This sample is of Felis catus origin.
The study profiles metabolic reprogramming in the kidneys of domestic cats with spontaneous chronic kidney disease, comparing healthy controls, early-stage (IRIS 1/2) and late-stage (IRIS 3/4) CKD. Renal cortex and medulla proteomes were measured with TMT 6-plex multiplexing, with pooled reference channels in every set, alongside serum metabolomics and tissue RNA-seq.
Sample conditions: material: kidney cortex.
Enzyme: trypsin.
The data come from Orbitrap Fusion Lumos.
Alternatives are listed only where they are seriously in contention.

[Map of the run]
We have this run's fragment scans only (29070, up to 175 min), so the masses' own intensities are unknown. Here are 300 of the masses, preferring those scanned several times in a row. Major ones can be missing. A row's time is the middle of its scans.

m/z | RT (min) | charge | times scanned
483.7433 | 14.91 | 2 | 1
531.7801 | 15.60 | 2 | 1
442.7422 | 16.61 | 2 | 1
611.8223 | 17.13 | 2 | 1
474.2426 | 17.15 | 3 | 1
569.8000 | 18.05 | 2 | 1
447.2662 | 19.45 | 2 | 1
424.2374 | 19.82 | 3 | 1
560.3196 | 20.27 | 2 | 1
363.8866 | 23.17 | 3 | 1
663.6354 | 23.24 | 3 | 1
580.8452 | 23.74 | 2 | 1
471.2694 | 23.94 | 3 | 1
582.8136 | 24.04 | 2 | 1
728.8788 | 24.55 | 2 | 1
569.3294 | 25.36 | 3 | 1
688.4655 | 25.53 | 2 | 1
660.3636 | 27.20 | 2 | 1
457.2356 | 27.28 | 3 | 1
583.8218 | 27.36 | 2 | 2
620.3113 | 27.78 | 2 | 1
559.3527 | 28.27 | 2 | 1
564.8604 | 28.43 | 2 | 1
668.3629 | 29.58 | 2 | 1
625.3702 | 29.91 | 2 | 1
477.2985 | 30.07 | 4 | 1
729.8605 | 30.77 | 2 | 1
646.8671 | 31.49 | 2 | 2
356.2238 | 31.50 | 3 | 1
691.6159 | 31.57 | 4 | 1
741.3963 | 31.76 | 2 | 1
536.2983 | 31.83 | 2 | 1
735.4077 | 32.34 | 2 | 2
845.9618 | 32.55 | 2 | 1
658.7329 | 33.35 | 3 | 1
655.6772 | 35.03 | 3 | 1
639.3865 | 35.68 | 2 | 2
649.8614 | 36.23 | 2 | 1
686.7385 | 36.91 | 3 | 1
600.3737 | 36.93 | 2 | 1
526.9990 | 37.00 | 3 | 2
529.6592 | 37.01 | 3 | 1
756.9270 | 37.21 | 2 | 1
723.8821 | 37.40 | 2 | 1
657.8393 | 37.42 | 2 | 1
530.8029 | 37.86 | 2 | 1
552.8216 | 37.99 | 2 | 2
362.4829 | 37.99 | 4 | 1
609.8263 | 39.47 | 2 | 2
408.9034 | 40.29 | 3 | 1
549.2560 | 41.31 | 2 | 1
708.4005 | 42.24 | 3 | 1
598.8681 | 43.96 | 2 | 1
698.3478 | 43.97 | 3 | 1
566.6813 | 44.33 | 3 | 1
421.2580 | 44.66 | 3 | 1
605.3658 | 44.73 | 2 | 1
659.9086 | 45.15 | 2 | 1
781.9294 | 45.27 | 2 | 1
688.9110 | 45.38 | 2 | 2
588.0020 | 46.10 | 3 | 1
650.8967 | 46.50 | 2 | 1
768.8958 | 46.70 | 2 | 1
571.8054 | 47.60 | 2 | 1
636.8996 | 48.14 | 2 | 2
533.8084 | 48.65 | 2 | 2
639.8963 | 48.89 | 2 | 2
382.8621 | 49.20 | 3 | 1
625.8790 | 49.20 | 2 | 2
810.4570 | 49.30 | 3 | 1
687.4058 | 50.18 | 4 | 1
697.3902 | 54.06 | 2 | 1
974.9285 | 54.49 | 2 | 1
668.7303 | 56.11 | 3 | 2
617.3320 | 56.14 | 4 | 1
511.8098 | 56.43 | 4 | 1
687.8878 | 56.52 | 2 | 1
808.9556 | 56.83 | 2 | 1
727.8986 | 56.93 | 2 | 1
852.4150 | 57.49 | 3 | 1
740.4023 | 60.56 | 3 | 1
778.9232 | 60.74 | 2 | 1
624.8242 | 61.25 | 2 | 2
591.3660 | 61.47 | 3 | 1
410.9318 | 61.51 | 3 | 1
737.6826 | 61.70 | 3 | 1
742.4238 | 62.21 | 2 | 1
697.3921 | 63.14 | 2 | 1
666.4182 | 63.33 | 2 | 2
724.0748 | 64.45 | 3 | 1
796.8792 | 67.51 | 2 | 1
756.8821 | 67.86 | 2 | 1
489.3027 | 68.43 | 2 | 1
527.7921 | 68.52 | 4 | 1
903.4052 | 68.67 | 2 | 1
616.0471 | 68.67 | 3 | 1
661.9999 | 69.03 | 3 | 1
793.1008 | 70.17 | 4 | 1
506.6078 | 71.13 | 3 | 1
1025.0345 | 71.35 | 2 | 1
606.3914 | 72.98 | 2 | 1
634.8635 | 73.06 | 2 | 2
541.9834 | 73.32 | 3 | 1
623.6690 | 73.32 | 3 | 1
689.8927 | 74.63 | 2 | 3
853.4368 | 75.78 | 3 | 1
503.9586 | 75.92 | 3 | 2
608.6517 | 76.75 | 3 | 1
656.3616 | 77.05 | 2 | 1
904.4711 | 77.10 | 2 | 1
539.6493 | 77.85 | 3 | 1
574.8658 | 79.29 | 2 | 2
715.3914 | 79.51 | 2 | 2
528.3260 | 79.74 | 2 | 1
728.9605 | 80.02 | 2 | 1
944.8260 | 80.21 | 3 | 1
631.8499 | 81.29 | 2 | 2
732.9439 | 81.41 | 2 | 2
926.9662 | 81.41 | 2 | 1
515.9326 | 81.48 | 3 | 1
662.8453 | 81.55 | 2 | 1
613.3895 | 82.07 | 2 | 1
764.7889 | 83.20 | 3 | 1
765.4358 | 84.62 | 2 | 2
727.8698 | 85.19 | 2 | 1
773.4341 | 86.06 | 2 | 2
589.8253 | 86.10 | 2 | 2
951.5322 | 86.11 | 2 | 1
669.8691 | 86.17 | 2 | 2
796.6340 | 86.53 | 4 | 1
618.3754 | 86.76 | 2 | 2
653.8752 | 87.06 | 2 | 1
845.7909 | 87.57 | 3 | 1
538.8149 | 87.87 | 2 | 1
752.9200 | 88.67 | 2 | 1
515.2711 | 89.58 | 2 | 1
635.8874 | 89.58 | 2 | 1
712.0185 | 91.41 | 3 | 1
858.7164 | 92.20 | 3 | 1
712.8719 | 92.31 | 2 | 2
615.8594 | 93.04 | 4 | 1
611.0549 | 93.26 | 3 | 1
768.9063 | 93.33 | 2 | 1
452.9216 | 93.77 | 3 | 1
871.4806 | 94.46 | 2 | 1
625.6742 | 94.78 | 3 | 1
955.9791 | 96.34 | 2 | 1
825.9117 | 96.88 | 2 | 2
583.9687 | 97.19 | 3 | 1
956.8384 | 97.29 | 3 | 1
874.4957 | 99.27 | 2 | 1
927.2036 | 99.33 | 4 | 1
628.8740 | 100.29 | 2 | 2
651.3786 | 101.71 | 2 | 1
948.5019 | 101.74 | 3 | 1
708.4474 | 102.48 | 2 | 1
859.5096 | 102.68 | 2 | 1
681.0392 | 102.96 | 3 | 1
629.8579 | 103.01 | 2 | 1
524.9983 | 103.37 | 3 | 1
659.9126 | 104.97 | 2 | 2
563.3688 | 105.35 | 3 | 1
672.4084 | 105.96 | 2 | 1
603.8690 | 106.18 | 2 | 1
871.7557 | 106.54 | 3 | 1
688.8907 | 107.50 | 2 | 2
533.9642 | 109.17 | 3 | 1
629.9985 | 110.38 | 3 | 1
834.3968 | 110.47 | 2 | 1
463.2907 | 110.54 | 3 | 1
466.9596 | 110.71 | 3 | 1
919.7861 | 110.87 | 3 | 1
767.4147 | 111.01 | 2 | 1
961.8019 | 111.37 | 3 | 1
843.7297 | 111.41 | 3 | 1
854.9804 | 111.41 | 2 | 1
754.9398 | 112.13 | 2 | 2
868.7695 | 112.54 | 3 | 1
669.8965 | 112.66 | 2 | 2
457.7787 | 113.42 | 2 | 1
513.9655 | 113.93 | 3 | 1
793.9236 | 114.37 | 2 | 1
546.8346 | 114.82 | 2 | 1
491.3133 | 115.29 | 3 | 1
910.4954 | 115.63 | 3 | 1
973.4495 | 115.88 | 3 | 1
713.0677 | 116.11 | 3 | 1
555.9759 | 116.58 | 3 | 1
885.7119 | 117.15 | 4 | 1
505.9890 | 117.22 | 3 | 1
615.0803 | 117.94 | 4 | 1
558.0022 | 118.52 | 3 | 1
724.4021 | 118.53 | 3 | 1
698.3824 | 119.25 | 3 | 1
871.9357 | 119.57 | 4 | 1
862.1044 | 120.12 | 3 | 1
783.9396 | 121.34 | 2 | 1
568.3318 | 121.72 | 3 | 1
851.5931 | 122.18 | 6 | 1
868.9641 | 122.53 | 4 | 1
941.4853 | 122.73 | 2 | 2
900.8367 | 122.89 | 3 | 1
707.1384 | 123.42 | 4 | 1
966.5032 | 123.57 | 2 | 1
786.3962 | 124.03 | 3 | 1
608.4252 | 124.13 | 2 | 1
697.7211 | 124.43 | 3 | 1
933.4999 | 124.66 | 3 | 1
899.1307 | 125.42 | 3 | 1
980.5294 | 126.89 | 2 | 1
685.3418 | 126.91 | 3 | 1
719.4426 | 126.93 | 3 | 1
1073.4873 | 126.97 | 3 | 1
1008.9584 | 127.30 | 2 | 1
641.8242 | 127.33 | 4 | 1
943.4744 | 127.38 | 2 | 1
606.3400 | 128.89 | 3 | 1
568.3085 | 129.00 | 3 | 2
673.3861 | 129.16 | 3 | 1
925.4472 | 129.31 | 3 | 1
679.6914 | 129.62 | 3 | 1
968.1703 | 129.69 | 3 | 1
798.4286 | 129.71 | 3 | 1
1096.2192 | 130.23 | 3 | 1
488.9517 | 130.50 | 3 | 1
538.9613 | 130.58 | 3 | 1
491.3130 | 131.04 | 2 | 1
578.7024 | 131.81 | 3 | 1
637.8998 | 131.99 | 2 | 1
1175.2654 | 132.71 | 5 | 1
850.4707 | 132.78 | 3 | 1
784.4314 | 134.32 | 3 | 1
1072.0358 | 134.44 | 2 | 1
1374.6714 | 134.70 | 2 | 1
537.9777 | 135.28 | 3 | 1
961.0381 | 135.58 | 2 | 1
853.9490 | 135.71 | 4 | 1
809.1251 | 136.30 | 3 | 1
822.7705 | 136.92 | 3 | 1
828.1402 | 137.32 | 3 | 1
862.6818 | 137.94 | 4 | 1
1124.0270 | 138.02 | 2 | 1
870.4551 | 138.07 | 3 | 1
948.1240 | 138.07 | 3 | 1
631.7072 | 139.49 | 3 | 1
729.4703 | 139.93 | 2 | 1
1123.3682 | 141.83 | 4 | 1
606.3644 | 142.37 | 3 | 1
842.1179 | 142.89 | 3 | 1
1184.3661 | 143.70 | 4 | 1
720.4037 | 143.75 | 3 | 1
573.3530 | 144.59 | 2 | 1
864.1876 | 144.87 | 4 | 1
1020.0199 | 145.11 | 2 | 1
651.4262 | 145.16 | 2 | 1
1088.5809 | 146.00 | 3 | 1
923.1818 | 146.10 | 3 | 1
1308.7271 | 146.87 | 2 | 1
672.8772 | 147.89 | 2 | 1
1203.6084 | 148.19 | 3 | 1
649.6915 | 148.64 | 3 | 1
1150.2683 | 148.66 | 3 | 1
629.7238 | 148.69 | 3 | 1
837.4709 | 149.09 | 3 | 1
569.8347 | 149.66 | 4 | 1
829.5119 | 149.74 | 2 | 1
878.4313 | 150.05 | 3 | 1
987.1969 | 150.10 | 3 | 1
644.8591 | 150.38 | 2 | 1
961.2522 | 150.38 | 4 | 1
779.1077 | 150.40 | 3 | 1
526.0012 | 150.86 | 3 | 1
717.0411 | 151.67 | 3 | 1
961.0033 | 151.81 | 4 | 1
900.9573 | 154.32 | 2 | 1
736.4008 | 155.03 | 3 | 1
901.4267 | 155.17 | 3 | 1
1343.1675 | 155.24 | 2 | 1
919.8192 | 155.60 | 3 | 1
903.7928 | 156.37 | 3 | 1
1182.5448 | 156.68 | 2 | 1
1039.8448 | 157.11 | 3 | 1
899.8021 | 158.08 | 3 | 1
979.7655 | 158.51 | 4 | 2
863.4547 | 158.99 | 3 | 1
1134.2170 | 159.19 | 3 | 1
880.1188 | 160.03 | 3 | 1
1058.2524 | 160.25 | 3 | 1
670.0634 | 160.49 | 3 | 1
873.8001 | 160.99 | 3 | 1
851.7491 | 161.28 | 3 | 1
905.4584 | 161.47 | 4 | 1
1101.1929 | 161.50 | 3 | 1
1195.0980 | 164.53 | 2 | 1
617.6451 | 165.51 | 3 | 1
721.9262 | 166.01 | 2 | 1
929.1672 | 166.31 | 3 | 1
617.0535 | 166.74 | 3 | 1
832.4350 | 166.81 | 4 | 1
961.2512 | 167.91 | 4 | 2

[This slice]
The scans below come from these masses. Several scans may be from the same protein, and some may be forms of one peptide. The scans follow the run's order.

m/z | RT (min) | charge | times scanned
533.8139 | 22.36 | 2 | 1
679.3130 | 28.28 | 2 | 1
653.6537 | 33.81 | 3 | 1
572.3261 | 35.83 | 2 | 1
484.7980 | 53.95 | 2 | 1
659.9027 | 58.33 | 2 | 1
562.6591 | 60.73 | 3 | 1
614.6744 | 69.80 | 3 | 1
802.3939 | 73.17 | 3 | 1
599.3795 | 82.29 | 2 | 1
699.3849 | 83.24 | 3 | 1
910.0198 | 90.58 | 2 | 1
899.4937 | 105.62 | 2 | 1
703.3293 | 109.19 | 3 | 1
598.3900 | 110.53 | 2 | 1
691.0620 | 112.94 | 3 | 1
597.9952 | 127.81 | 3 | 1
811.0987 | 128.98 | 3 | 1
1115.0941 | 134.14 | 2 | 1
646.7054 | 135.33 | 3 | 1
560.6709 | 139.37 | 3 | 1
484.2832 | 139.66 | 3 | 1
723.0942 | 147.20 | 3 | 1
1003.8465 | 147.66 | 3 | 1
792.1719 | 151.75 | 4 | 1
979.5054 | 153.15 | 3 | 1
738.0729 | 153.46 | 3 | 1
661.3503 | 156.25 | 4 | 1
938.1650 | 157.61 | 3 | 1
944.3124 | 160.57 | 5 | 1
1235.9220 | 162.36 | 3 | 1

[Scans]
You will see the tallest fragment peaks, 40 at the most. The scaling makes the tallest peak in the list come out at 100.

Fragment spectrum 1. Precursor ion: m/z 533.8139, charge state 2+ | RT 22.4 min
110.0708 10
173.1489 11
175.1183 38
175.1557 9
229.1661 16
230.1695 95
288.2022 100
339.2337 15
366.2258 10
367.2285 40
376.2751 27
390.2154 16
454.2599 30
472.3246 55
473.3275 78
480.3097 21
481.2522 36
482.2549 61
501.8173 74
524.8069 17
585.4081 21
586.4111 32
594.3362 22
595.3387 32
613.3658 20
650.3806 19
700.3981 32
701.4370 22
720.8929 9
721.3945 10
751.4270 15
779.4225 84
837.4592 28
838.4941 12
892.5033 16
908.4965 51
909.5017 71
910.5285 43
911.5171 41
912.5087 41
Putative IDs:
- (+229.16)-HSPVEIR | 0.95
Protein: Carboxylesterase 5A (CES5A, Q8I034)
Fragment matches:
y1: 175.1183
y2: 288.2022
y5: 613.3658
y6: 700.3981
b1: 367.2285
b2: 454.2599
b4: 650.3806
b5: 779.4225
b5++: 390.2154
b6: 892.5033
a1: 339.2337
a5: 751.4270
precursor-H2O++: 524.8069
H immonium: 110.0708
cleaved tag: 230.1695

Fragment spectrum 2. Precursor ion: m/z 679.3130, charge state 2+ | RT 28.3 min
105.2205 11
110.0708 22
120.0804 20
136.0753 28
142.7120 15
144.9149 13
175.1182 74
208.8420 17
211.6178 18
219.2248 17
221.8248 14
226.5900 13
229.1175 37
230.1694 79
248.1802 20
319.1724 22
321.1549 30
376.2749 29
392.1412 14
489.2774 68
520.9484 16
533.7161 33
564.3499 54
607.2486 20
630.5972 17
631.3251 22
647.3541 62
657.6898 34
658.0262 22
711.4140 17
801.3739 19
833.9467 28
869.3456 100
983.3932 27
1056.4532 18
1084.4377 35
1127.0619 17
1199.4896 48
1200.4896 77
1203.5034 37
Putative IDs:
- (+229.16)-GC(+57.02)C(+57.02)FDNTVR | 0.70
Protein: Trefoil factor family peptide 1 (TFF1, B4X8D7), if the peptide is right
Fragment matches:
y1: 175.1182
y4: 489.2774
b3: 607.2486
b5: 869.3456
b6: 983.3932
b7: 1084.4377
F immonium: 120.0804
cleaved tag: 230.1694

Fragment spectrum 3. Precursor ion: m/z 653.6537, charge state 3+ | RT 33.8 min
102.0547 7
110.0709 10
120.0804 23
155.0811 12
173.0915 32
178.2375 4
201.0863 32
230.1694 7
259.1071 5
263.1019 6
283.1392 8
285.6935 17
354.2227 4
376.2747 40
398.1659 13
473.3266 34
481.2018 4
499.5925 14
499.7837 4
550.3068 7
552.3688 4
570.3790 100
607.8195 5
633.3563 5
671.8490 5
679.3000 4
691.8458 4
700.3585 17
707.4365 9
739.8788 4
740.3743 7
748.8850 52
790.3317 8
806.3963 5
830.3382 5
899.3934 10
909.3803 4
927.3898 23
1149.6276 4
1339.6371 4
Putative IDs:
- AEFDPGQDTYQHPPK(+229.16) | 0.99
Protein: Aconitate hydratase, mitochondrial (ACO2, A0ABI8ADN6)
Fragment matches:
y1: 376.2747
y2: 473.3266
y3: 570.3790
y3++: 285.6935
y4: 707.4365
y4++: 354.2227
y6++: 499.7837
y7++: 550.3068
y8++: 607.8195
y9++: 671.8490
y10++: 700.3585
y11++: 748.8850
y12++: 806.3963
b2: 201.0863
y3-H2O: 552.3688
y10-NH3++: 691.8458
y11-H2O++: 739.8788
y11-NH3++: 740.3743
a2: 173.0915
internal-PG: 155.0811
internal-FD: 263.1019
internal-PGQ: 283.1392
internal-DPGQ: 398.1659
E immonium: 102.0547
H immonium: 110.0709
F immonium: 120.0804
cleaved tag: 230.1694

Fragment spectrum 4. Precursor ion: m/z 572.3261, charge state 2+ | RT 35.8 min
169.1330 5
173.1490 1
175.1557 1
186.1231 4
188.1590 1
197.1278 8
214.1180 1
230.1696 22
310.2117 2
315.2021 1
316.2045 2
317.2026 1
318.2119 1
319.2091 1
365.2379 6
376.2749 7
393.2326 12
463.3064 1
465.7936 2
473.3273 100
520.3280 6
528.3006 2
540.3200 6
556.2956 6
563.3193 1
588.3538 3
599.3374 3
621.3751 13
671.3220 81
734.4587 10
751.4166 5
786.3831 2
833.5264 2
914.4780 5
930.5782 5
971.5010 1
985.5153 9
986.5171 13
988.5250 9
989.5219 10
Putative IDs: unknown

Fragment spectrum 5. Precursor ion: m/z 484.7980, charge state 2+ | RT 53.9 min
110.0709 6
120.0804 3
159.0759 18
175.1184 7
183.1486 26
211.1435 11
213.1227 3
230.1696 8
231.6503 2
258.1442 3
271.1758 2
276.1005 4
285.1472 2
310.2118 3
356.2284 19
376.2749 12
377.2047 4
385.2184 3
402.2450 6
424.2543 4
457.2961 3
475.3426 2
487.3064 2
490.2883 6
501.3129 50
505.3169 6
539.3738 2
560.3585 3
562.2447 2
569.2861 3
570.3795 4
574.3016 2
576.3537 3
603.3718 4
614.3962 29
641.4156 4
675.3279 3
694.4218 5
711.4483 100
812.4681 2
Putative IDs:
- TGVPIVNLR | 0.99
Protein: Thrombospondin-like N-terminal domain-containing protein (COL18A1, A0ABI7ZPG2)
Fragment matches:
y1: 175.1184
y3: 402.2450
y4: 501.3129
y5: 614.3962
y6: 711.4483
y6++: 356.2284
b2: 159.0759
b3: 258.1442
y2-NH3: 271.1758
y3-NH3: 385.2184
y6-NH3: 694.4218
internal-PI-CO: 183.1486
internal-PI: 211.1435
internal-VPI: 310.2118
internal-PIVN: 424.2543

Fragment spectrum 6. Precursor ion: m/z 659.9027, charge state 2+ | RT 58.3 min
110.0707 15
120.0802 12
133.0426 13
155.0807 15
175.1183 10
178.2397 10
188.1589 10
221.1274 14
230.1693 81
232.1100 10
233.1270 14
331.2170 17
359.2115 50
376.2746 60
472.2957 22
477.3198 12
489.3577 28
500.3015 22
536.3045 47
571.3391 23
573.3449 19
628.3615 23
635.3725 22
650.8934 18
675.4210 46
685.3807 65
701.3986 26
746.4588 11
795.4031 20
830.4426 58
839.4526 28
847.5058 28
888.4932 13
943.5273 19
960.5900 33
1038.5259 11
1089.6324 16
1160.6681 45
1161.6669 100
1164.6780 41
Putative IDs:
- (+229.16)-ELTQELK(+229.16) | 0.99
Protein: Lipocalin/cytosolic fatty-acid binding domain-containing protein (A0ABI7YJ76)
Fragment matches:
y1: 376.2746
y2: 489.3577
y4: 746.4588
y5: 847.5058
y6: 960.5900
b1: 359.2115
b2: 472.2957
b3: 573.3449
b4: 701.3986
b5: 830.4426
b6: 943.5273
a1: 331.2170
precursor-H2O++: 650.8934
cleaved tag: 230.1693
Likely interfering peptide: (+229.16)-AGAAAGGPGVSGVC(+57.02)VC(+57.02)K(+229.16) [z=3] - b4 500.3015, y2 536.3045, b5 571.3391, b6 628.3615, y3 635.3725, b7 685.3807, y4 795.4031, b9 839.4526, y7 1038.5259

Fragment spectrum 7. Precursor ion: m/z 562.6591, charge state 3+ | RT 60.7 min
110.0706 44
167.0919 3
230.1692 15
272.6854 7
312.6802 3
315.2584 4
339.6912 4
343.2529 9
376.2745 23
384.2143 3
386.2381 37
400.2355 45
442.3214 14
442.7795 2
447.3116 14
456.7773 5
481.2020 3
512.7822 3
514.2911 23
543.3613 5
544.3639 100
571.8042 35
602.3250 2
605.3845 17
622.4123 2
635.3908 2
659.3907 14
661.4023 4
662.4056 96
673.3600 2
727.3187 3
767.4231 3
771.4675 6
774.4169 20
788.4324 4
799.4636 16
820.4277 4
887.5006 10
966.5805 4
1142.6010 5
Putative IDs:
- (+229.16)-IVYGHLDDPAK(+229.16) | 0.99
Protein: Aconitate hydratase, mitochondrial (ACO2, A0ABI8ADN6)
Fragment matches:
y1: 376.2745
y2: 447.3116
y3: 544.3639
y3++: 272.6854
y4: 659.3907
y5: 774.4169
y6: 887.5006
y7++: 512.7822
b1: 343.2529
b2: 442.3214
b3: 605.3845
b4: 662.4056
b5: 799.4636
b5++: 400.2355
b6++: 456.7773
b7++: 514.2911
b8: 1142.6010
b8++: 571.8042
a1: 315.2584
a5: 771.4675
internal-HLDD: 481.2020
H immonium: 110.0706
cleaved tag: 230.1692

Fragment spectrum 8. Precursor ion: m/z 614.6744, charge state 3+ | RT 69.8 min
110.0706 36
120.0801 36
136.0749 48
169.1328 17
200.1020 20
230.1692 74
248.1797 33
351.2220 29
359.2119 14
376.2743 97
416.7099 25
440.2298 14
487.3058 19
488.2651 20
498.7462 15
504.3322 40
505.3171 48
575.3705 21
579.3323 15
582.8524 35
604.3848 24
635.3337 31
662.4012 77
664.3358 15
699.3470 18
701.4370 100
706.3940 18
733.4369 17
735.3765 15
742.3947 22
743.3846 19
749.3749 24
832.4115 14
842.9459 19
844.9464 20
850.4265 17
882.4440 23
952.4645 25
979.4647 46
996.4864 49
Putative IDs:
- AQVIHDAFNLASAQK(+229.16) | 0.99
Protein: Aminopeptidase N (ANPEP, P79171)
Fragment matches:
y1: 376.2743
y2: 504.3322
y3: 575.3705
y4: 662.4012
y5: 733.4369
b2: 200.1020
b6: 664.3358
b7: 735.3765
b8: 882.4440
b9: 996.4864
b9++: 498.7462
y2-NH3: 487.3058
b9-NH3: 979.4647
H immonium: 110.0706
F immonium: 120.0801
cleaved tag: 230.1692

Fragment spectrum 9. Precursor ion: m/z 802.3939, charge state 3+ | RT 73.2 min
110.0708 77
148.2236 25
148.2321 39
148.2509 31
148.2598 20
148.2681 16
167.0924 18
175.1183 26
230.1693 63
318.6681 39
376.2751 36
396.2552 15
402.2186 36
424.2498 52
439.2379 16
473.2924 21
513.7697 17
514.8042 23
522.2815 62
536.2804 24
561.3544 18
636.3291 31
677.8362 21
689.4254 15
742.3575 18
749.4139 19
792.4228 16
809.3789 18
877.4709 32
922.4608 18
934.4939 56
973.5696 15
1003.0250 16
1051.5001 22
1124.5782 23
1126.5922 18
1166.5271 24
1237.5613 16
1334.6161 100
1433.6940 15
Putative IDs:
- (+229.16)-GHPDLQGHPADEIFESVGDR | 0.99
Protein: L-type lectin-like domain-containing protein (LMAN1, A0ABI7XWC2)
Fragment matches:
y1: 175.1183
y7: 809.3789
y8: 922.4608
y9: 1051.5001
y10: 1166.5271
y11: 1237.5613
y12: 1334.6161
b2: 424.2498
b4: 636.3291
b4++: 318.6681
b5: 749.4139
b6: 877.4709
b6++: 439.2379
b7: 934.4939
b8++: 536.2804
b11++: 677.8362
b12++: 742.3575
a2: 396.2552
H immonium: 110.0708
cleaved tag: 230.1693

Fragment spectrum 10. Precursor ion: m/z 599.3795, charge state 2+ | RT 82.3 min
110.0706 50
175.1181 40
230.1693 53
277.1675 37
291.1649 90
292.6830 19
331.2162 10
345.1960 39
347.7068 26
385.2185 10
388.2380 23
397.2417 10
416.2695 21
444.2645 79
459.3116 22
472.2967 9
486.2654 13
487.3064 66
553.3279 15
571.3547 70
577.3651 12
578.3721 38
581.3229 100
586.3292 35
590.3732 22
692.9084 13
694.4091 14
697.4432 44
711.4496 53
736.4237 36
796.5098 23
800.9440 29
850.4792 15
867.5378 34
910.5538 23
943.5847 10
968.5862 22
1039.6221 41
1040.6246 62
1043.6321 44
Compared with scan 5, the neutral mass is about 229.16 Da heavier. Recurring here: scan 5's y1 and y6. Moved by the same mass: that scan's b2 to 388.2380, b3 to 487.3064.
Putative IDs:
- (+229.16)-TGVPIVNLR | 0.99
Protein: Thrombospondin-like N-terminal domain-containing protein (COL18A1, A0ABI7ZPG2)
Fragment matches:
y1: 175.1181
y6: 711.4496
y8: 867.5378
b1: 331.2162
b2: 388.2380
b3: 487.3064
b5: 697.4432
b6: 796.5098
b7: 910.5538
y3-NH3: 385.2185
a3: 459.3116
precursor-H2O++: 590.3732
cleaved tag: 230.1693

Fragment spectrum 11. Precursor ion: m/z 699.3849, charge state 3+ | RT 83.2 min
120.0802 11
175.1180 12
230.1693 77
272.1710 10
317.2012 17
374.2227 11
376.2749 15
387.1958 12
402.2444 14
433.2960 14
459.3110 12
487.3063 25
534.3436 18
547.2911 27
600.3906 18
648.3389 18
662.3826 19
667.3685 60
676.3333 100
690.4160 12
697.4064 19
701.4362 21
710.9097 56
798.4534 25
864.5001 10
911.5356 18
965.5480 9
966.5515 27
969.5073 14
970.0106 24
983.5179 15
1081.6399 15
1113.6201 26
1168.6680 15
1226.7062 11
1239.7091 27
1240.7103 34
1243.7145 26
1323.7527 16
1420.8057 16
Putative IDs:
- (+229.16)-STEEPPLFSSYK(+229.16)PR | 0.99
Protein: Amine oxidase (AOC1, A0ABI7XRB1)
Fragment matches:
y1: 175.1180
y2: 272.1710
y6: 966.5515
y7: 1113.6201
y8: 1226.7062
y9: 1323.7527
y9++: 662.3826
y10: 1420.8057
y10++: 710.9097
b1: 317.2012
b3: 547.2911
b4: 676.3333
b7: 983.5179
a4: 648.3389
F immonium: 120.0802
cleaved tag: 230.1693

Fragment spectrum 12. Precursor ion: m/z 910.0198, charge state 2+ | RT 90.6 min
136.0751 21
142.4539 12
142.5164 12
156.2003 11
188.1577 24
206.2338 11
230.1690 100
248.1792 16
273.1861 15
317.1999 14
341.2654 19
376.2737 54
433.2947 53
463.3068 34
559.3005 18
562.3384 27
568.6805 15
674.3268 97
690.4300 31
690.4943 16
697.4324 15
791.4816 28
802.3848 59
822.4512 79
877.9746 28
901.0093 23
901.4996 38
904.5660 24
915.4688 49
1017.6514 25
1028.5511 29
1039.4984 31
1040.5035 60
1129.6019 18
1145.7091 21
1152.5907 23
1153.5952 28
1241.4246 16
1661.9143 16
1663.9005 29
Putative IDs:
- (+229.16)-SNQDQILTNLSK(+229.16) | 0.99
Protein: Procollagen C-endopeptidase enhancer (PCOLCE, A0ABI7W876)
Fragment matches:
y1: 376.2737
y2: 463.3068
y4: 690.4300
y5: 791.4816
y6: 904.5660
y7: 1017.6514
y8: 1145.7091
b1: 317.1999
b3: 559.3005
b4: 674.3268
b5: 802.3848
b6: 915.4688
b7: 1028.5511
b8: 1129.6019
precursor-H2O++: 901.0093
precursor-NH3++: 901.4996
cleaved tag: 230.1690

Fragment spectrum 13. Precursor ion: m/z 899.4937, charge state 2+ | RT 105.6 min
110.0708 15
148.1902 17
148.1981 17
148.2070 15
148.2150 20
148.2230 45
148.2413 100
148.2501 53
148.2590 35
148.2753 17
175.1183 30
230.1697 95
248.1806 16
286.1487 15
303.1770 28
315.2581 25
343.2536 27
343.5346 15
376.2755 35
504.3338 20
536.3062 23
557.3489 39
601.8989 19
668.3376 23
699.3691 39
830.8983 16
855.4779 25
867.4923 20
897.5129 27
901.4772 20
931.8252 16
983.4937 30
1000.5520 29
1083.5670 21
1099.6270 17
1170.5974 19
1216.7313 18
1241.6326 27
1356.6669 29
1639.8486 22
Putative IDs:
- (+229.16)-LVN(+0.98)ASGEVVYC(+57.02)K(+229.16) | 0.99
Protein: Catalase (CAT, A0ABI7Z787)
Fragment matches:
y1: 376.2755
y2: 536.3062
y3: 699.3691
y5: 897.5129
y7: 1083.5670
y8: 1170.5974
y9: 1241.6326
y10: 1356.6669
b1: 343.2536
b3: 557.3489
b7: 901.4772
b8: 1000.5520
b9: 1099.6270
a1: 315.2581
cleaved tag: 230.1697

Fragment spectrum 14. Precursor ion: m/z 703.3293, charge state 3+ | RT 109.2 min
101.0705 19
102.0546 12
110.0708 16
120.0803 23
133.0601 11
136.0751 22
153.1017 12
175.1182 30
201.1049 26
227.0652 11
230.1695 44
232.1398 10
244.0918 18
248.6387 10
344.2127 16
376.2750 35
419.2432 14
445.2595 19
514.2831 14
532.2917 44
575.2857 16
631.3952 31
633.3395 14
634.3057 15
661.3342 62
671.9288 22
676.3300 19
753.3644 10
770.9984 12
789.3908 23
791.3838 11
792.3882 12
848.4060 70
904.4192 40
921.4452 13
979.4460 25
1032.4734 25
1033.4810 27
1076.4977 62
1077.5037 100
Putative IDs:
- (+229.16)-NTSEQDQPMGGWEMIR | 0.99
Protein: Lamin B1 (LMNB1, A0ABI7YMP2)
Fragment matches:
y1: 175.1182
y3: 419.2432
y6: 791.3838
y7: 848.4060
y8: 979.4460
y9: 1076.4977
b1: 344.2127
b2: 445.2595
b3: 532.2917
b4: 661.3342
b5: 789.3908
b6: 904.4192
b7: 1032.4734
b3-H2O: 514.2831
a4: 633.3395
internal-QD: 244.0918
Q immonium: 101.0705
E immonium: 102.0546
cleaved tag: 230.1695
b7 isotope: 1033.4810

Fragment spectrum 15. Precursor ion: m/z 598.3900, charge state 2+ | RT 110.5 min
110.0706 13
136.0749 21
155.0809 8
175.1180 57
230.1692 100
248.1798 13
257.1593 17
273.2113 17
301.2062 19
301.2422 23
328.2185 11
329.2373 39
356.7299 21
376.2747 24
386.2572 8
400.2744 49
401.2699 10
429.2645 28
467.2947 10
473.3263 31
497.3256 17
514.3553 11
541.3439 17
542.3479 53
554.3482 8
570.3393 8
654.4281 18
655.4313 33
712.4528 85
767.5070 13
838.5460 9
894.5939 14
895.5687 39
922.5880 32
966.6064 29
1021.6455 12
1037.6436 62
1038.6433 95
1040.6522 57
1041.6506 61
Putative IDs:
- (+229.16)-AGAILGPLVR | 0.99
Protein: Major facilitator superfamily (MFS) profile domain-containing protein (SLC22A12, A0ABI7ZDX3)
Fragment matches:
y1: 175.1180
y5: 541.3439
y6: 654.4281
y7: 767.5070
y8: 838.5460
y9: 895.5687
b1: 301.2062
b3: 429.2645
b4: 542.3479
b5: 655.4313
b6: 712.4528
b8: 922.5880
y2-NH3: 257.1593
y4-NH3: 467.2947
a1: 273.2113
a3: 401.2699
a4: 514.3553
a8: 894.5939
cleaved tag: 230.1692

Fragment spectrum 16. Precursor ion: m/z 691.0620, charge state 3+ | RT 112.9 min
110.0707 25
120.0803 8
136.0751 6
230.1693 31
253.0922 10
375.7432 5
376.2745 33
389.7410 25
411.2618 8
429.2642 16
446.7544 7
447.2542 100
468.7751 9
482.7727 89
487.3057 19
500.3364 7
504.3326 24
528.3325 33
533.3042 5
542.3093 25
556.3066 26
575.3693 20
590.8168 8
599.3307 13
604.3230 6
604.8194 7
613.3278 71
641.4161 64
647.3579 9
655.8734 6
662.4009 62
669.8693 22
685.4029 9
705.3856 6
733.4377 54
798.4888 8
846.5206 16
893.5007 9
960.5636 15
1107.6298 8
Against scan 8, this peptide measures about 229.16 Da heavier. Shared peaks include scan 8's y1, y2, y3, y4 and y5. Shifted by that mass, divided by the ion's charge: scan 8's b2 to 429.2642, b6 to 893.5007, b9++ to 613.3278.
Putative IDs:
- (+229.16)-AQVIHDAFNLASAQK(+229.16) | 0.99
Protein: Aminopeptidase N (ANPEP, P79171)
Fragment matches:
y1: 376.2745
y2: 504.3326
y3: 575.3693
y4: 662.4009
y5: 733.4377
y6: 846.5206
y7: 960.5636
y8: 1107.6298
y10++: 647.3579
b2: 429.2642
b3: 528.3325
b4: 641.4161
b5++: 389.7410
b6: 893.5007
b6++: 447.2542
b7++: 482.7727
b8++: 556.3066
b9++: 613.3278
b10++: 669.8693
b11++: 705.3856
y2-NH3: 487.3057
b9-H2O++: 604.3230
b9-NH3++: 604.8194
a3: 500.3364
internal-HD: 253.0922
H immonium: 110.0707
F immonium: 120.0803
cleaved tag: 230.1693

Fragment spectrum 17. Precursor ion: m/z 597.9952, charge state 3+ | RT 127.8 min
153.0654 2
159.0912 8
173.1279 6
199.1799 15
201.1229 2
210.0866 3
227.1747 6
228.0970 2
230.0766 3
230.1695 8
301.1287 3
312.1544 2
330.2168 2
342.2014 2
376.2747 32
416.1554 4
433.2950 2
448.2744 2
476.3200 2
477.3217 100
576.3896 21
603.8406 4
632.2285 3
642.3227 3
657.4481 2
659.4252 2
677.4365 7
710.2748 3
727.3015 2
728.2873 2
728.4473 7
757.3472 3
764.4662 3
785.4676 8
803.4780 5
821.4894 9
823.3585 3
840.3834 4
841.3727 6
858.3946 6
Putative IDs:
- LLDNWDTLGSTVTK(+229.16) | 0.99
Protein: Apolipoprotein A-I (APOA1, A0ABI7YH13)
Fragment matches:
y1: 376.2747
y2: 477.3217
y3: 576.3896
y4: 677.4365
y5: 764.4662
y6: 821.4894
b2: 227.1747
b3: 342.2014
b5: 642.3227
b6: 757.3472
b7: 858.3946
y4-H2O: 659.4252
y4-H2O++: 330.2168
y6-H2O: 803.4780
b7-H2O: 840.3834
b7-NH3: 841.3727
a2: 199.1799
internal-TV-CO: 173.1279
internal-TV: 201.1229
internal-DN: 230.0766
internal-NW: 301.1287
internal-DNW: 416.1554
W immonium: 159.0912
cleaved tag: 230.1695

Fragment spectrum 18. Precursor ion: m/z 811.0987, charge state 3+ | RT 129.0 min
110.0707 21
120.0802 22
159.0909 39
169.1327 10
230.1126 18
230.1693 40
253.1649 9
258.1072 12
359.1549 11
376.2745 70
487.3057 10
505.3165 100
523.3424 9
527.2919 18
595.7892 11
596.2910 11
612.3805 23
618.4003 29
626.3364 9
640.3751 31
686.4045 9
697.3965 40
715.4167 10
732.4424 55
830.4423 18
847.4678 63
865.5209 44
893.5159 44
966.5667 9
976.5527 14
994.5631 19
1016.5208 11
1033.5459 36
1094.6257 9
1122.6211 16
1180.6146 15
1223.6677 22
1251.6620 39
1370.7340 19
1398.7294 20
Putative IDs:
- LREQIGPVTQEFWDNLEK(+229.16) | 0.99
Protein: Apolipoprotein A-I (APOA1, A0ABI7YH13)
Fragment matches:
y1: 376.2745
y2: 505.3165
y2++: 253.1649
y3: 618.4003
y4: 732.4424
y5: 847.4678
y6: 1033.5459
y7: 1180.6146
b4: 527.2919
b5: 640.3751
b6: 697.3965
b8: 893.5159
b9: 994.5631
b10: 1122.6211
b11: 1251.6620
b11++: 626.3364
b12: 1398.7294
y2-H2O: 487.3057
y4-NH3: 715.4167
y5-NH3: 830.4423
y6-NH3: 1016.5208
b9-H2O: 976.5527
a5: 612.3805
a8: 865.5209
a9: 966.5667
a10: 1094.6257
a11: 1223.6677
a12: 1370.7340
internal-TQ: 230.1126
internal-EQ: 258.1072
internal-TQE: 359.1549
F immonium: 120.0802
W immonium: 159.0909
cleaved tag: 230.1693

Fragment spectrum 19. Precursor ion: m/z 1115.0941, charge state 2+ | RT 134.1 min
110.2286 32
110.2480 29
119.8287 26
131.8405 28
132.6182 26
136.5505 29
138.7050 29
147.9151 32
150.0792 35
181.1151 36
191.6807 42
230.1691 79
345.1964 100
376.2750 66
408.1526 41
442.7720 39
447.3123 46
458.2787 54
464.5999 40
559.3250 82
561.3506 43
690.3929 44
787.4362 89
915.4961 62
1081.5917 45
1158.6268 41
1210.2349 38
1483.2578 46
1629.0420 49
Putative IDs:
- (+229.16)-DLTLDQAYGYAVENAK(+229.16) | 0.99
Protein: Tryptophan--tRNA ligase, cytoplasmic (WARS1, A0ABI7XNA1)
Fragment matches:
y1: 376.2750
y2: 447.3123
y3: 561.3506
y4: 690.3929
b1: 345.1964
b2: 458.2787
b3: 559.3250
b5: 787.4362
b6: 915.4961
cleaved tag: 230.1691

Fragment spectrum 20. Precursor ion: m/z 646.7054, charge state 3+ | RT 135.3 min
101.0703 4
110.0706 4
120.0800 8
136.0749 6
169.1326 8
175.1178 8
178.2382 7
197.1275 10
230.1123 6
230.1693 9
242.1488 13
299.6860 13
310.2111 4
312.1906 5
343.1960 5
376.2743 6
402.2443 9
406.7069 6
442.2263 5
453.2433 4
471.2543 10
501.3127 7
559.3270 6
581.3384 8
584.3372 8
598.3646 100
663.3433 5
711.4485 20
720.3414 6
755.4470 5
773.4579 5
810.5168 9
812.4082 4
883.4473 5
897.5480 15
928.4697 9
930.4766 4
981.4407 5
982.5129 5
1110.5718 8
Putative IDs:
- IQTQLQTDLSVIPVINR | 0.99
Protein: Aminopeptidase N (ANPEP, P79171)
Fragment matches:
y1: 175.1178
y3: 402.2443
y4: 501.3127
y5: 598.3646
y5++: 299.6860
y6: 711.4485
y7: 810.5168
y8: 897.5480
b2: 242.1488
b3: 343.1960
b4: 471.2543
b5: 584.3372
b8: 928.4697
y5-NH3: 581.3384
b4-H2O: 453.2433
b10-H2O: 1110.5718
internal-PV-CO: 169.1326
internal-PV: 197.1275
internal-QT: 230.1123
internal-VIP: 310.2111
Q immonium: 101.0703

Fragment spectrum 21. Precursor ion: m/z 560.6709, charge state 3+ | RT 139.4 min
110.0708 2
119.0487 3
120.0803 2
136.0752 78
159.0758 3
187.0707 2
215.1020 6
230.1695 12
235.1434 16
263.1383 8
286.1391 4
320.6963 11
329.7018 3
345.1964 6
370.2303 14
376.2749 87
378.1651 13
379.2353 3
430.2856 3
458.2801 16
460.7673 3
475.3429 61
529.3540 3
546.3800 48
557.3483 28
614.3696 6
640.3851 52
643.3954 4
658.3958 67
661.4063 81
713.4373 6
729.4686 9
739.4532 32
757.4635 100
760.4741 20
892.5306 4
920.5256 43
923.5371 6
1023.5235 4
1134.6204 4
Putative IDs:
- (+229.16)-DLVTVYVDAVK(+229.16) | 0.99
Protein: Apolipoprotein A-I (APOA1, A0ABI7YH13)
Fragment matches:
y1: 376.2749
y2: 475.3429
y3: 546.3800
y4: 661.4063
y5: 760.4741
y6: 923.5371
b1: 345.1964
b2: 458.2801
b3: 557.3483
b4: 658.3958
b5: 757.4635
b6: 920.5256
b8: 1134.6204
y4-H2O: 643.3954
b4-H2O: 640.3851
b5-H2O: 739.4532
a2: 430.2856
a3: 529.3540
a5: 729.4686
a6: 892.5306
internal-DA-CO: 159.0758
internal-DA: 187.0707
internal-VD: 215.1020
internal-VY-CO: 235.1434
internal-VY: 263.1383
internal-VDA: 286.1391
internal-YVD: 378.1651
Y immonium: 136.0752
cleaved tag: 230.1695

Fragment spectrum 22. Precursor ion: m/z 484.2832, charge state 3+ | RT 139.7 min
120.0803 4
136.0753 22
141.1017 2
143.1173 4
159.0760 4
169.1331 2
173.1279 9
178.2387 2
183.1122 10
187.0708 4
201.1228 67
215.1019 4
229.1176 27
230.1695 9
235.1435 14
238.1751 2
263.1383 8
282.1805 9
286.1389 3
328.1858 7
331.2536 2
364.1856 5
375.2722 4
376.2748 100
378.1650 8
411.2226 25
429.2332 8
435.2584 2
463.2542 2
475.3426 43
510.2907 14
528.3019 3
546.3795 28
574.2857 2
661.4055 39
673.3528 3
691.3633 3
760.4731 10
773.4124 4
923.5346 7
Against scan 21, the neutral mass is about 229.16 Da lighter. Recurring here: scan 21's y1, y2, y3, y4, y5 and y6. Moved by the same mass: scan 21's b2 to 229.1176, b3 to 328.1858, b4 to 429.2332, b5 to 528.3019, b6 to 691.3633.
Putative IDs:
- DLVTVYVDAVK(+229.16) | 0.99
Protein: Apolipoprotein A-I (APOA1, A0ABI7YH13)
Fragment matches:
y1: 376.2748
y2: 475.3426
y2++: 238.1751
y3: 546.3795
y4: 661.4055
y5: 760.4731
y6: 923.5346
b2: 229.1176
b3: 328.1858
b4: 429.2332
b5: 528.3019
b6: 691.3633
b4-H2O: 411.2226
b5-H2O: 510.2907
b6-H2O: 673.3528
a2: 201.1228
internal-DA-CO: 159.0760
internal-DA: 187.0708
internal-VD: 215.1019
internal-VY-CO: 235.1435
internal-VY: 263.1383
internal-VDA: 286.1389
internal-TVY: 364.1856
internal-YVD: 378.1650
internal-VTVY: 463.2542
Y immonium: 136.0753
cleaved tag: 230.1695

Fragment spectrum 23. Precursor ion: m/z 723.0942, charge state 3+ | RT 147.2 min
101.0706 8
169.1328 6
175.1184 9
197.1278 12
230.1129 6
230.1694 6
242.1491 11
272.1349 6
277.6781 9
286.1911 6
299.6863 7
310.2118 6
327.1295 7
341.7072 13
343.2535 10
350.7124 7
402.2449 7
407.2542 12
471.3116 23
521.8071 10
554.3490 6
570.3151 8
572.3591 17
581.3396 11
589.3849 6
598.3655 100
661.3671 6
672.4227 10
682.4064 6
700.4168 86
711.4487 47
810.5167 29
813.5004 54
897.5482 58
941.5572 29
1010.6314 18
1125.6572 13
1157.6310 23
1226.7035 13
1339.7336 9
Against scan 20, the neutral mass is about 229.17 Da heavier. Recurring here: scan 20's y1, y3, y5, y5++, y6, y7 and y8. Moved by the same mass: that scan's b2 to 471.3116, b3 to 572.3591, b4 to 700.4168, b5 to 813.5004, b8 to 1157.6310.
Putative IDs:
- (+229.16)-IQTQLQTDLSVIPVINR | 0.99
Protein: Aminopeptidase N (ANPEP, P79171)
Fragment matches:
y1: 175.1184
y3: 402.2449
y5: 598.3655
y5++: 299.6863
y6: 711.4487
y7: 810.5167
y8: 897.5482
y9: 1010.6314
y10: 1125.6572
y11: 1226.7035
b1: 343.2535
b2: 471.3116
b3: 572.3591
b4: 700.4168
b5: 813.5004
b6: 941.5572
b8: 1157.6310
y2-NH3: 272.1349
y5-NH3: 581.3396
b3-H2O: 554.3490
b4-H2O: 682.4064
b10-H2O: 1339.7336
a4: 672.4227
internal-PV-CO: 169.1328
internal-PV: 197.1278
internal-QT: 230.1129
internal-QL: 242.1491
internal-VIP: 310.2118
Q immonium: 101.0706
cleaved tag: 230.1694

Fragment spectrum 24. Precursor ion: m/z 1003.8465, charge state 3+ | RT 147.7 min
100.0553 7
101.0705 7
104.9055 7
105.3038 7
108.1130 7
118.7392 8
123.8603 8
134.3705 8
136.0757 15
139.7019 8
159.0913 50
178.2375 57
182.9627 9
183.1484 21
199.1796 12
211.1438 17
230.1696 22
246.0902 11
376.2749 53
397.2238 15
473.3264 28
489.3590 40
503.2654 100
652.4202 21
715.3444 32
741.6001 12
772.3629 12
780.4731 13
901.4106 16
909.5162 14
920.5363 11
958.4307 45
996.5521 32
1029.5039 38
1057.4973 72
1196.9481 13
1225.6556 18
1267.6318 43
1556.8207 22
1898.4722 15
Putative IDs:
- (+229.16)-TGDPN(+0.98)GEGVPLWPAYTQSEQYLK(+229.16) | 0.98
Protein: Carboxylesterase 5A (CES5A, Q8I034)
Fragment matches:
y1: 376.2749
y2: 489.3590
y3: 652.4202
y4: 780.4731
y5: 909.5162
y6: 996.5521
y8: 1225.6556
y11: 1556.8207
b3: 503.2654
b5: 715.3444
b6: 772.3629
b7: 901.4106
b8: 958.4307
b9: 1057.4973
b11: 1267.6318
a9: 1029.5039
internal-PL-CO: 183.1484
internal-PL: 211.1438
internal-PLW: 397.2238
Q immonium: 101.0705
Y immonium: 136.0757
W immonium: 159.0913
cleaved tag: 230.1696

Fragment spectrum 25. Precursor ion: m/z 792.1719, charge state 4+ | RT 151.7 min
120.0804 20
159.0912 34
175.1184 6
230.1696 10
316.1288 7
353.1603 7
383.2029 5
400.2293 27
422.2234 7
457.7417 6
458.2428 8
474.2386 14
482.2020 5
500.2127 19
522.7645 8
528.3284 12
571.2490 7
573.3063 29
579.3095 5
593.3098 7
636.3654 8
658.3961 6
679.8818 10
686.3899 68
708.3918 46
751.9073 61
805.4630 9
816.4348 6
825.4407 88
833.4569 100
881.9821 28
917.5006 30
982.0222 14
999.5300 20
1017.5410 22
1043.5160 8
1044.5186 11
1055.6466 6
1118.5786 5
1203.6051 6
Putative IDs:
- (+229.16)-DEVLFPSWEALFSGSSEGQLK(+229.16)PGAR | 0.99
Protein: Thrombospondin-like N-terminal domain-containing protein (COL18A1, A0ABI7ZPG2)
Fragment matches:
y1: 175.1184
y4: 400.2293
y8: 1055.6466
y8++: 528.3284
y10++: 636.3654
y11++: 679.8818
y12++: 708.3918
y13++: 751.9073
y14++: 825.4407
y15++: 881.9821
y16++: 917.5006
y17++: 982.0222
y19++: 1118.5786
b2: 474.2386
b3: 573.3063
b4: 686.3899
b5: 833.4569
b7: 1017.5410
y4-NH3: 383.2029
y14-H2O++: 816.4348
b7-H2O: 999.5300
a4: 658.3961
a5: 805.4630
internal-WE: 316.1288
internal-PSWE: 500.2127
internal-PSWEA: 571.2490
F immonium: 120.0804
W immonium: 159.0912
cleaved tag: 230.1696

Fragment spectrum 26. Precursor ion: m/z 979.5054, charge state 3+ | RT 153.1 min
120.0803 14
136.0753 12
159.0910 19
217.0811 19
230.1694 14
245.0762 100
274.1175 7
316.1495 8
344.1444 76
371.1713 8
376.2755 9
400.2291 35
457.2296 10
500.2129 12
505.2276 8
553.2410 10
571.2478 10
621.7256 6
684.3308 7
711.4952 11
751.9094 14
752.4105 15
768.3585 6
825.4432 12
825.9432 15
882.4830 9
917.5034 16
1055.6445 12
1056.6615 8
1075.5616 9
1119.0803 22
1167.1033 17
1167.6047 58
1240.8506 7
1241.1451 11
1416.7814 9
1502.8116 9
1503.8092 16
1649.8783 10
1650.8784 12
Against scan 25, this peptide measures about 229.16 Da lighter. Shared peaks include that scan's y4, y8, y13++, y14++ and y16++. Shifted by that mass: that scan's b2 to 245.0762, b3 to 344.1444, b4 to 457.2296.
Putative IDs:
- DEVLFPSWEALFSGSSEGQLK(+229.16)PGAR | 0.90
Protein: Thrombospondin-like N-terminal domain-containing protein (COL18A1, A0ABI7ZPG2)
Fragment matches:
y4: 400.2291
y8: 1055.6445
y13: 1502.8116
y13++: 751.9094
y14: 1649.8783
y14++: 825.4432
y16++: 917.5034
y20++: 1167.1033
b2: 245.0762
b3: 344.1444
b4: 457.2296
a2: 217.0811
a3: 316.1495
internal-SW: 274.1175
internal-PSW: 371.1713
internal-PSWE: 500.2129
internal-PSWEA: 571.2478
internal-PSWEAL: 684.3308
F immonium: 120.0803
W immonium: 159.0910
cleaved tag: 230.1694
y13++ isotope: 752.4105
y14++ isotope: 825.9432
y13 isotope: 1503.8092
y14 isotope: 1650.8784

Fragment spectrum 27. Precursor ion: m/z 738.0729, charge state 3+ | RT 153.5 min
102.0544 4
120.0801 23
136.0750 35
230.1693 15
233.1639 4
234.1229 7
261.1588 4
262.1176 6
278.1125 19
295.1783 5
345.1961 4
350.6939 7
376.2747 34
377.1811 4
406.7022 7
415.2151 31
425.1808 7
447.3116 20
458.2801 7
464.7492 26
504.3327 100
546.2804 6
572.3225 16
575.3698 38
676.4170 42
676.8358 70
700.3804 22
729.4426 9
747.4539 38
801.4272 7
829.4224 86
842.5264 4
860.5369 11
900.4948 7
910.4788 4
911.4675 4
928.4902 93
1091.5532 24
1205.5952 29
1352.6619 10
Putative IDs:
- (+229.16)-DINQEVYNFLATAGAK(+229.16) | 0.99
Protein: Aconitate hydratase, mitochondrial (ACO2, A0ABI8ADN6)
Fragment matches:
y1: 376.2747
y2: 447.3116
y3: 504.3327
y4: 575.3698
y5: 676.4170
y6: 747.4539
y7: 860.5369
b1: 345.1961
b2: 458.2801
b3: 572.3225
b4: 700.3804
b5: 829.4224
b6: 928.4902
b7: 1091.5532
b8: 1205.5952
b9: 1352.6619
y6-H2O: 729.4426
y7-H2O: 842.5264
b6-H2O: 910.4788
b6-NH3: 911.4675
a5: 801.4272
a6: 900.4948
internal-FL-CO: 233.1639
internal-NF-CO: 234.1229
internal-FL: 261.1588
internal-NF: 262.1176
internal-YN: 278.1125
internal-VYN: 377.1811
internal-YNF: 425.1808
E immonium: 102.0544
F immonium: 120.0801
Y immonium: 136.0750
cleaved tag: 230.1693

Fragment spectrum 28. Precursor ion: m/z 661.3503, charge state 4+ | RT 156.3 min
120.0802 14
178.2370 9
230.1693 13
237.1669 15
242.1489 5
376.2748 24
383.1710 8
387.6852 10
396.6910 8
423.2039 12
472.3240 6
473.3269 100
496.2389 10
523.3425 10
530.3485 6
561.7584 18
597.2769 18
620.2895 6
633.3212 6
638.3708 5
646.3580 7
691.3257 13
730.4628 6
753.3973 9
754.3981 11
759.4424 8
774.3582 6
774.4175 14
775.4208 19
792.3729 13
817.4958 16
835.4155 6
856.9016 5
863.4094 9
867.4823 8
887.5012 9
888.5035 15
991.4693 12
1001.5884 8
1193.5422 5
Putative IDs:
- (+229.16)-M(+15.99)QDATAQMAMLQFISSGLPK(+229.16) | 0.99
Protein: Aconitate hydratase, mitochondrial (ACO2, A0ABI8ADN6)
Fragment matches:
y1: 376.2748
y2: 473.3269
y2++: 237.1669
y5: 730.4628
y6: 817.4958
b3: 620.2895
b4: 691.3257
b5: 792.3729
b6: 863.4094
b7: 991.4693
b9: 1193.5422
b5-H2O: 774.3582
a6: 835.4155
internal-LQ: 242.1489
F immonium: 120.0802
cleaved tag: 230.1693

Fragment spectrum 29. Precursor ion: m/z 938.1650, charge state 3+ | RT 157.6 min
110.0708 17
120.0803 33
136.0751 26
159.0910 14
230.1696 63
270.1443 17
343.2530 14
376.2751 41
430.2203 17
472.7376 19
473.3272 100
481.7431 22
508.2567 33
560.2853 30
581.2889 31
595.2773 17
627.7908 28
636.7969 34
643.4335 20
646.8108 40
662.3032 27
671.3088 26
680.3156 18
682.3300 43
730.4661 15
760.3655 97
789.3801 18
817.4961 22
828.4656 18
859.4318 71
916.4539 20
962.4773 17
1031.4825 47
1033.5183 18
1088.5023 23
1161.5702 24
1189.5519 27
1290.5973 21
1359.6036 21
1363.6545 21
Against scan 28, the neutral mass is about 170.10 Da heavier. Shared peaks include scan 28's y1, y2, y5 and y6. Shifted by that mass: that scan's b5 to 962.4773 (b7 here), b6 to 1033.5183 (b8 here), b7 to 1161.5702 (b9 here), b9 to 1363.6545 (b11 here).
Putative IDs:
- (+229.16)-VAM(+15.99)QDATAQMAMLQFISSGLPK(+229.16) | 0.90
Protein: Aconitate hydratase, mitochondrial (ACO2, A0ABI8ADN6)
Fragment matches:
y1: 376.2751
y2: 473.3272
y4: 643.4335
y5: 730.4661
y6: 817.4961
b7: 962.4773
b8: 1033.5183
b9: 1161.5702
b11: 1363.6545
F immonium: 120.0803
cleaved tag: 230.1696

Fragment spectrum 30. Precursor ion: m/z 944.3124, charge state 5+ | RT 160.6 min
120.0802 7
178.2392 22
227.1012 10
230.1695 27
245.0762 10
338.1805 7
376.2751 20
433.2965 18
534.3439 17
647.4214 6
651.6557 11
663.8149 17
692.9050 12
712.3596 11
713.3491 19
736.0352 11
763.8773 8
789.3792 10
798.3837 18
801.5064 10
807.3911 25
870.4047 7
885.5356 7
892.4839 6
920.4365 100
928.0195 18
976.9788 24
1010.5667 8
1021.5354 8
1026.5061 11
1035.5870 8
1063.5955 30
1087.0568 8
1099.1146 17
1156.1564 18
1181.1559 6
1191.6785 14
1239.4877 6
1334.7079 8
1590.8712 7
Putative IDs:
- (+229.16)-NDANPETHAFVTSPEIVTALAIAGTLK(+229.16)FNPETDFLTGK(+229.16) | 0.90
Protein: Aconitate hydratase, mitochondrial (ACO2, A0ABI8ADN6)
Fragment matches:
y1: 376.2751
y2: 433.2965
y3: 534.3439
y4: 647.4214
y7: 1010.5667
y12++: 928.0195
y15++: 1063.5955
y16++: 1099.1146
y25+++: 1035.5870
b6: 870.4047
b10++: 663.8149
b11++: 713.3491
b12++: 763.8773
b13++: 807.3911
b15++: 920.4365
b16++: 976.9788
b17++: 1026.5061
b13-H2O++: 798.3837
internal-PE: 227.1012
F immonium: 120.0802
cleaved tag: 230.1695

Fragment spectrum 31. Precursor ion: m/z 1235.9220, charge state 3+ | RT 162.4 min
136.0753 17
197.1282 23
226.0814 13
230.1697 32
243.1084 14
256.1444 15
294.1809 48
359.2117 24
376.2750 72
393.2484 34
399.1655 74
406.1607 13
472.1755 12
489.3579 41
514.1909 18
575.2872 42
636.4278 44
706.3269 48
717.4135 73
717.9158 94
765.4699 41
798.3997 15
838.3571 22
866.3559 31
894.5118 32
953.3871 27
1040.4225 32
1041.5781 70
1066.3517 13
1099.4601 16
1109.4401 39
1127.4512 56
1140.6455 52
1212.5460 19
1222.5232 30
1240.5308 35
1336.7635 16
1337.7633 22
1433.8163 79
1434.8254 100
Putative IDs:
- (+229.16)-ESEMC(+57.02)SSSIYNQNDPWDPPVVFEEFLK(+229.16) | 0.99
Protein: Amine oxidase (AOC1, A0ABI7XRB1)
Fragment matches:
y1: 376.2750
y2: 489.3579
y3: 636.4278
y4: 765.4699
y5: 894.5118
y6: 1041.5781
y7: 1140.6455
y9: 1336.7635
y10: 1433.8163
y10++: 717.4135
b1: 359.2117
b3: 575.2872
b4: 706.3269
b5: 866.3559
b6: 953.3871
b7: 1040.4225
b8: 1127.4512
b9: 1240.5308
b8-H2O: 1109.4401
b9-H2O: 1222.5232
a5: 838.3571
a8: 1099.4601
a9: 1212.5460
internal-PV: 197.1282
internal-NQ: 243.1084
internal-PPV: 294.1809
internal-PPVV: 393.2484
internal-DPW: 399.1655
internal-FEE: 406.1607
internal-NQND: 472.1755
internal-DPWD: 514.1909
Y immonium: 136.0753
cleaved tag: 230.1697
y10++ isotope: 717.9158
y9 isotope: 1337.7633
y10 isotope: 1434.8254

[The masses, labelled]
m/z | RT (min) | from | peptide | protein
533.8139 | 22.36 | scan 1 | (+229.16)-HSPVEIR | CES5A
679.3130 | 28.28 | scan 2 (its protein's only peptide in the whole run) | (+229.16)-GC(+57.02)C(+57.02)FDNTVR (uncertain) | TFF1, if the peptide is right (rests on one peptide)
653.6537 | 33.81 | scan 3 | AEFDPGQDTYQHPPK(+229.16) | ACO2
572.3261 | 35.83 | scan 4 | unlabelled | -
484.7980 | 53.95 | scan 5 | TGVPIVNLR | COL18A1
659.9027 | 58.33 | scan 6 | (+229.16)-ELTQELK(+229.16) | Lipocalin/cytosolic fatty-acid binding domain-containing protein (A0ABI7YJ76)
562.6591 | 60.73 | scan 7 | (+229.16)-IVYGHLDDPAK(+229.16) | ACO2
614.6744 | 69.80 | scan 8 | AQVIHDAFNLASAQK(+229.16) | ANPEP
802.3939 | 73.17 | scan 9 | (+229.16)-GHPDLQGHPADEIFESVGDR | LMAN1
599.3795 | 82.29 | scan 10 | (+229.16)-TGVPIVNLR | COL18A1
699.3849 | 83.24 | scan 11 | (+229.16)-STEEPPLFSSYK(+229.16)PR | AOC1
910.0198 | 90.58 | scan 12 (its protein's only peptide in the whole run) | (+229.16)-SNQDQILTNLSK(+229.16) | PCOLCE (rests on one peptide)
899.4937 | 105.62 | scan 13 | (+229.16)-LVN(+0.98)ASGEVVYC(+57.02)K(+229.16) | CAT
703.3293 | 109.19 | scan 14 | (+229.16)-NTSEQDQPMGGWEMIR | LMNB1
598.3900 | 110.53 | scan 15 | (+229.16)-AGAILGPLVR | SLC22A12
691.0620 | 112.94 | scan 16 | (+229.16)-AQVIHDAFNLASAQK(+229.16) | ANPEP
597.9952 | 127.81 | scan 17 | LLDNWDTLGSTVTK(+229.16) | APOA1
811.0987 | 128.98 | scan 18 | LREQIGPVTQEFWDNLEK(+229.16) | APOA1
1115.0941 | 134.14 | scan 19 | (+229.16)-DLTLDQAYGYAVENAK(+229.16) | WARS1
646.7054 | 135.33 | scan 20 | IQTQLQTDLSVIPVINR | ANPEP
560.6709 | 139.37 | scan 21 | (+229.16)-DLVTVYVDAVK(+229.16) | APOA1
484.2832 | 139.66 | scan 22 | DLVTVYVDAVK(+229.16) | APOA1
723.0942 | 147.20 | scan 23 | (+229.16)-IQTQLQTDLSVIPVINR | ANPEP
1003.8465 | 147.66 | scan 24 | (+229.16)-TGDPN(+0.98)GEGVPLWPAYTQSEQYLK(+229.16) | CES5A
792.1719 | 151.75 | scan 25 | (+229.16)-DEVLFPSWEALFSGSSEGQLK(+229.16)PGAR | COL18A1
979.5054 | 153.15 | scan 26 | DEVLFPSWEALFSGSSEGQLK(+229.16)PGAR | COL18A1
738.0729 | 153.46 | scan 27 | (+229.16)-DINQEVYNFLATAGAK(+229.16) | ACO2
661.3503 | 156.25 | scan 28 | (+229.16)-M(+15.99)QDATAQMAMLQFISSGLPK(+229.16) | ACO2
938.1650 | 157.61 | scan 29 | (+229.16)-VAM(+15.99)QDATAQMAMLQFISSGLPK(+229.16) | ACO2
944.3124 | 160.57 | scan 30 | (+229.16)-NDANPETHAFVTSPEIVTALAIAGTLK(+229.16)FNPETDFLTGK(+229.16) | ACO2
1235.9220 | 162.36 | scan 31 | (+229.16)-ESEMC(+57.02)SSSIYNQNDPWDPPVVFEEFLK(+229.16) | AOC1

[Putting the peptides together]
- Scans 1 and 24: 2 peptides of Carboxylesterase 5A (CES5A, Q8I034). These scans cover residues 394-400 and 498-520 of its 545 residues.
- Scans 3, 7, 27, 28, 29 and 30: 6 peptides of Aconitate hydratase, mitochondrial (ACO2, A0ABI8ADN6). These scans cover residues 76-86, 103-124, 152-167, 487-524 and 542-556 of its 788 residues.
- Scans 5, 10, 25 and 26: 2 peptides of Thrombospondin-like N-terminal domain-containing protein (COL18A1, A0ABI7ZPG2). These scans cover residues 1374-1407 of its 1492 residues.
- Scans 8, 16, 20 and 23: 2 peptides of Aminopeptidase N (ANPEP, P79171). These scans cover residues 643-674 of its 967 residues.
- Scans 11 and 31: 2 peptides of Amine oxidase (AOC1, A0ABI7XRB1). These scans cover residues 280-293 and 634-660 of its 757 residues.
- Scans 17, 18, 21 and 22: 3 peptides of Apolipoprotein A-I (APOA1, A0ABI7YH13). These scans cover residues 86-96 and 119-150 of its 316 residues.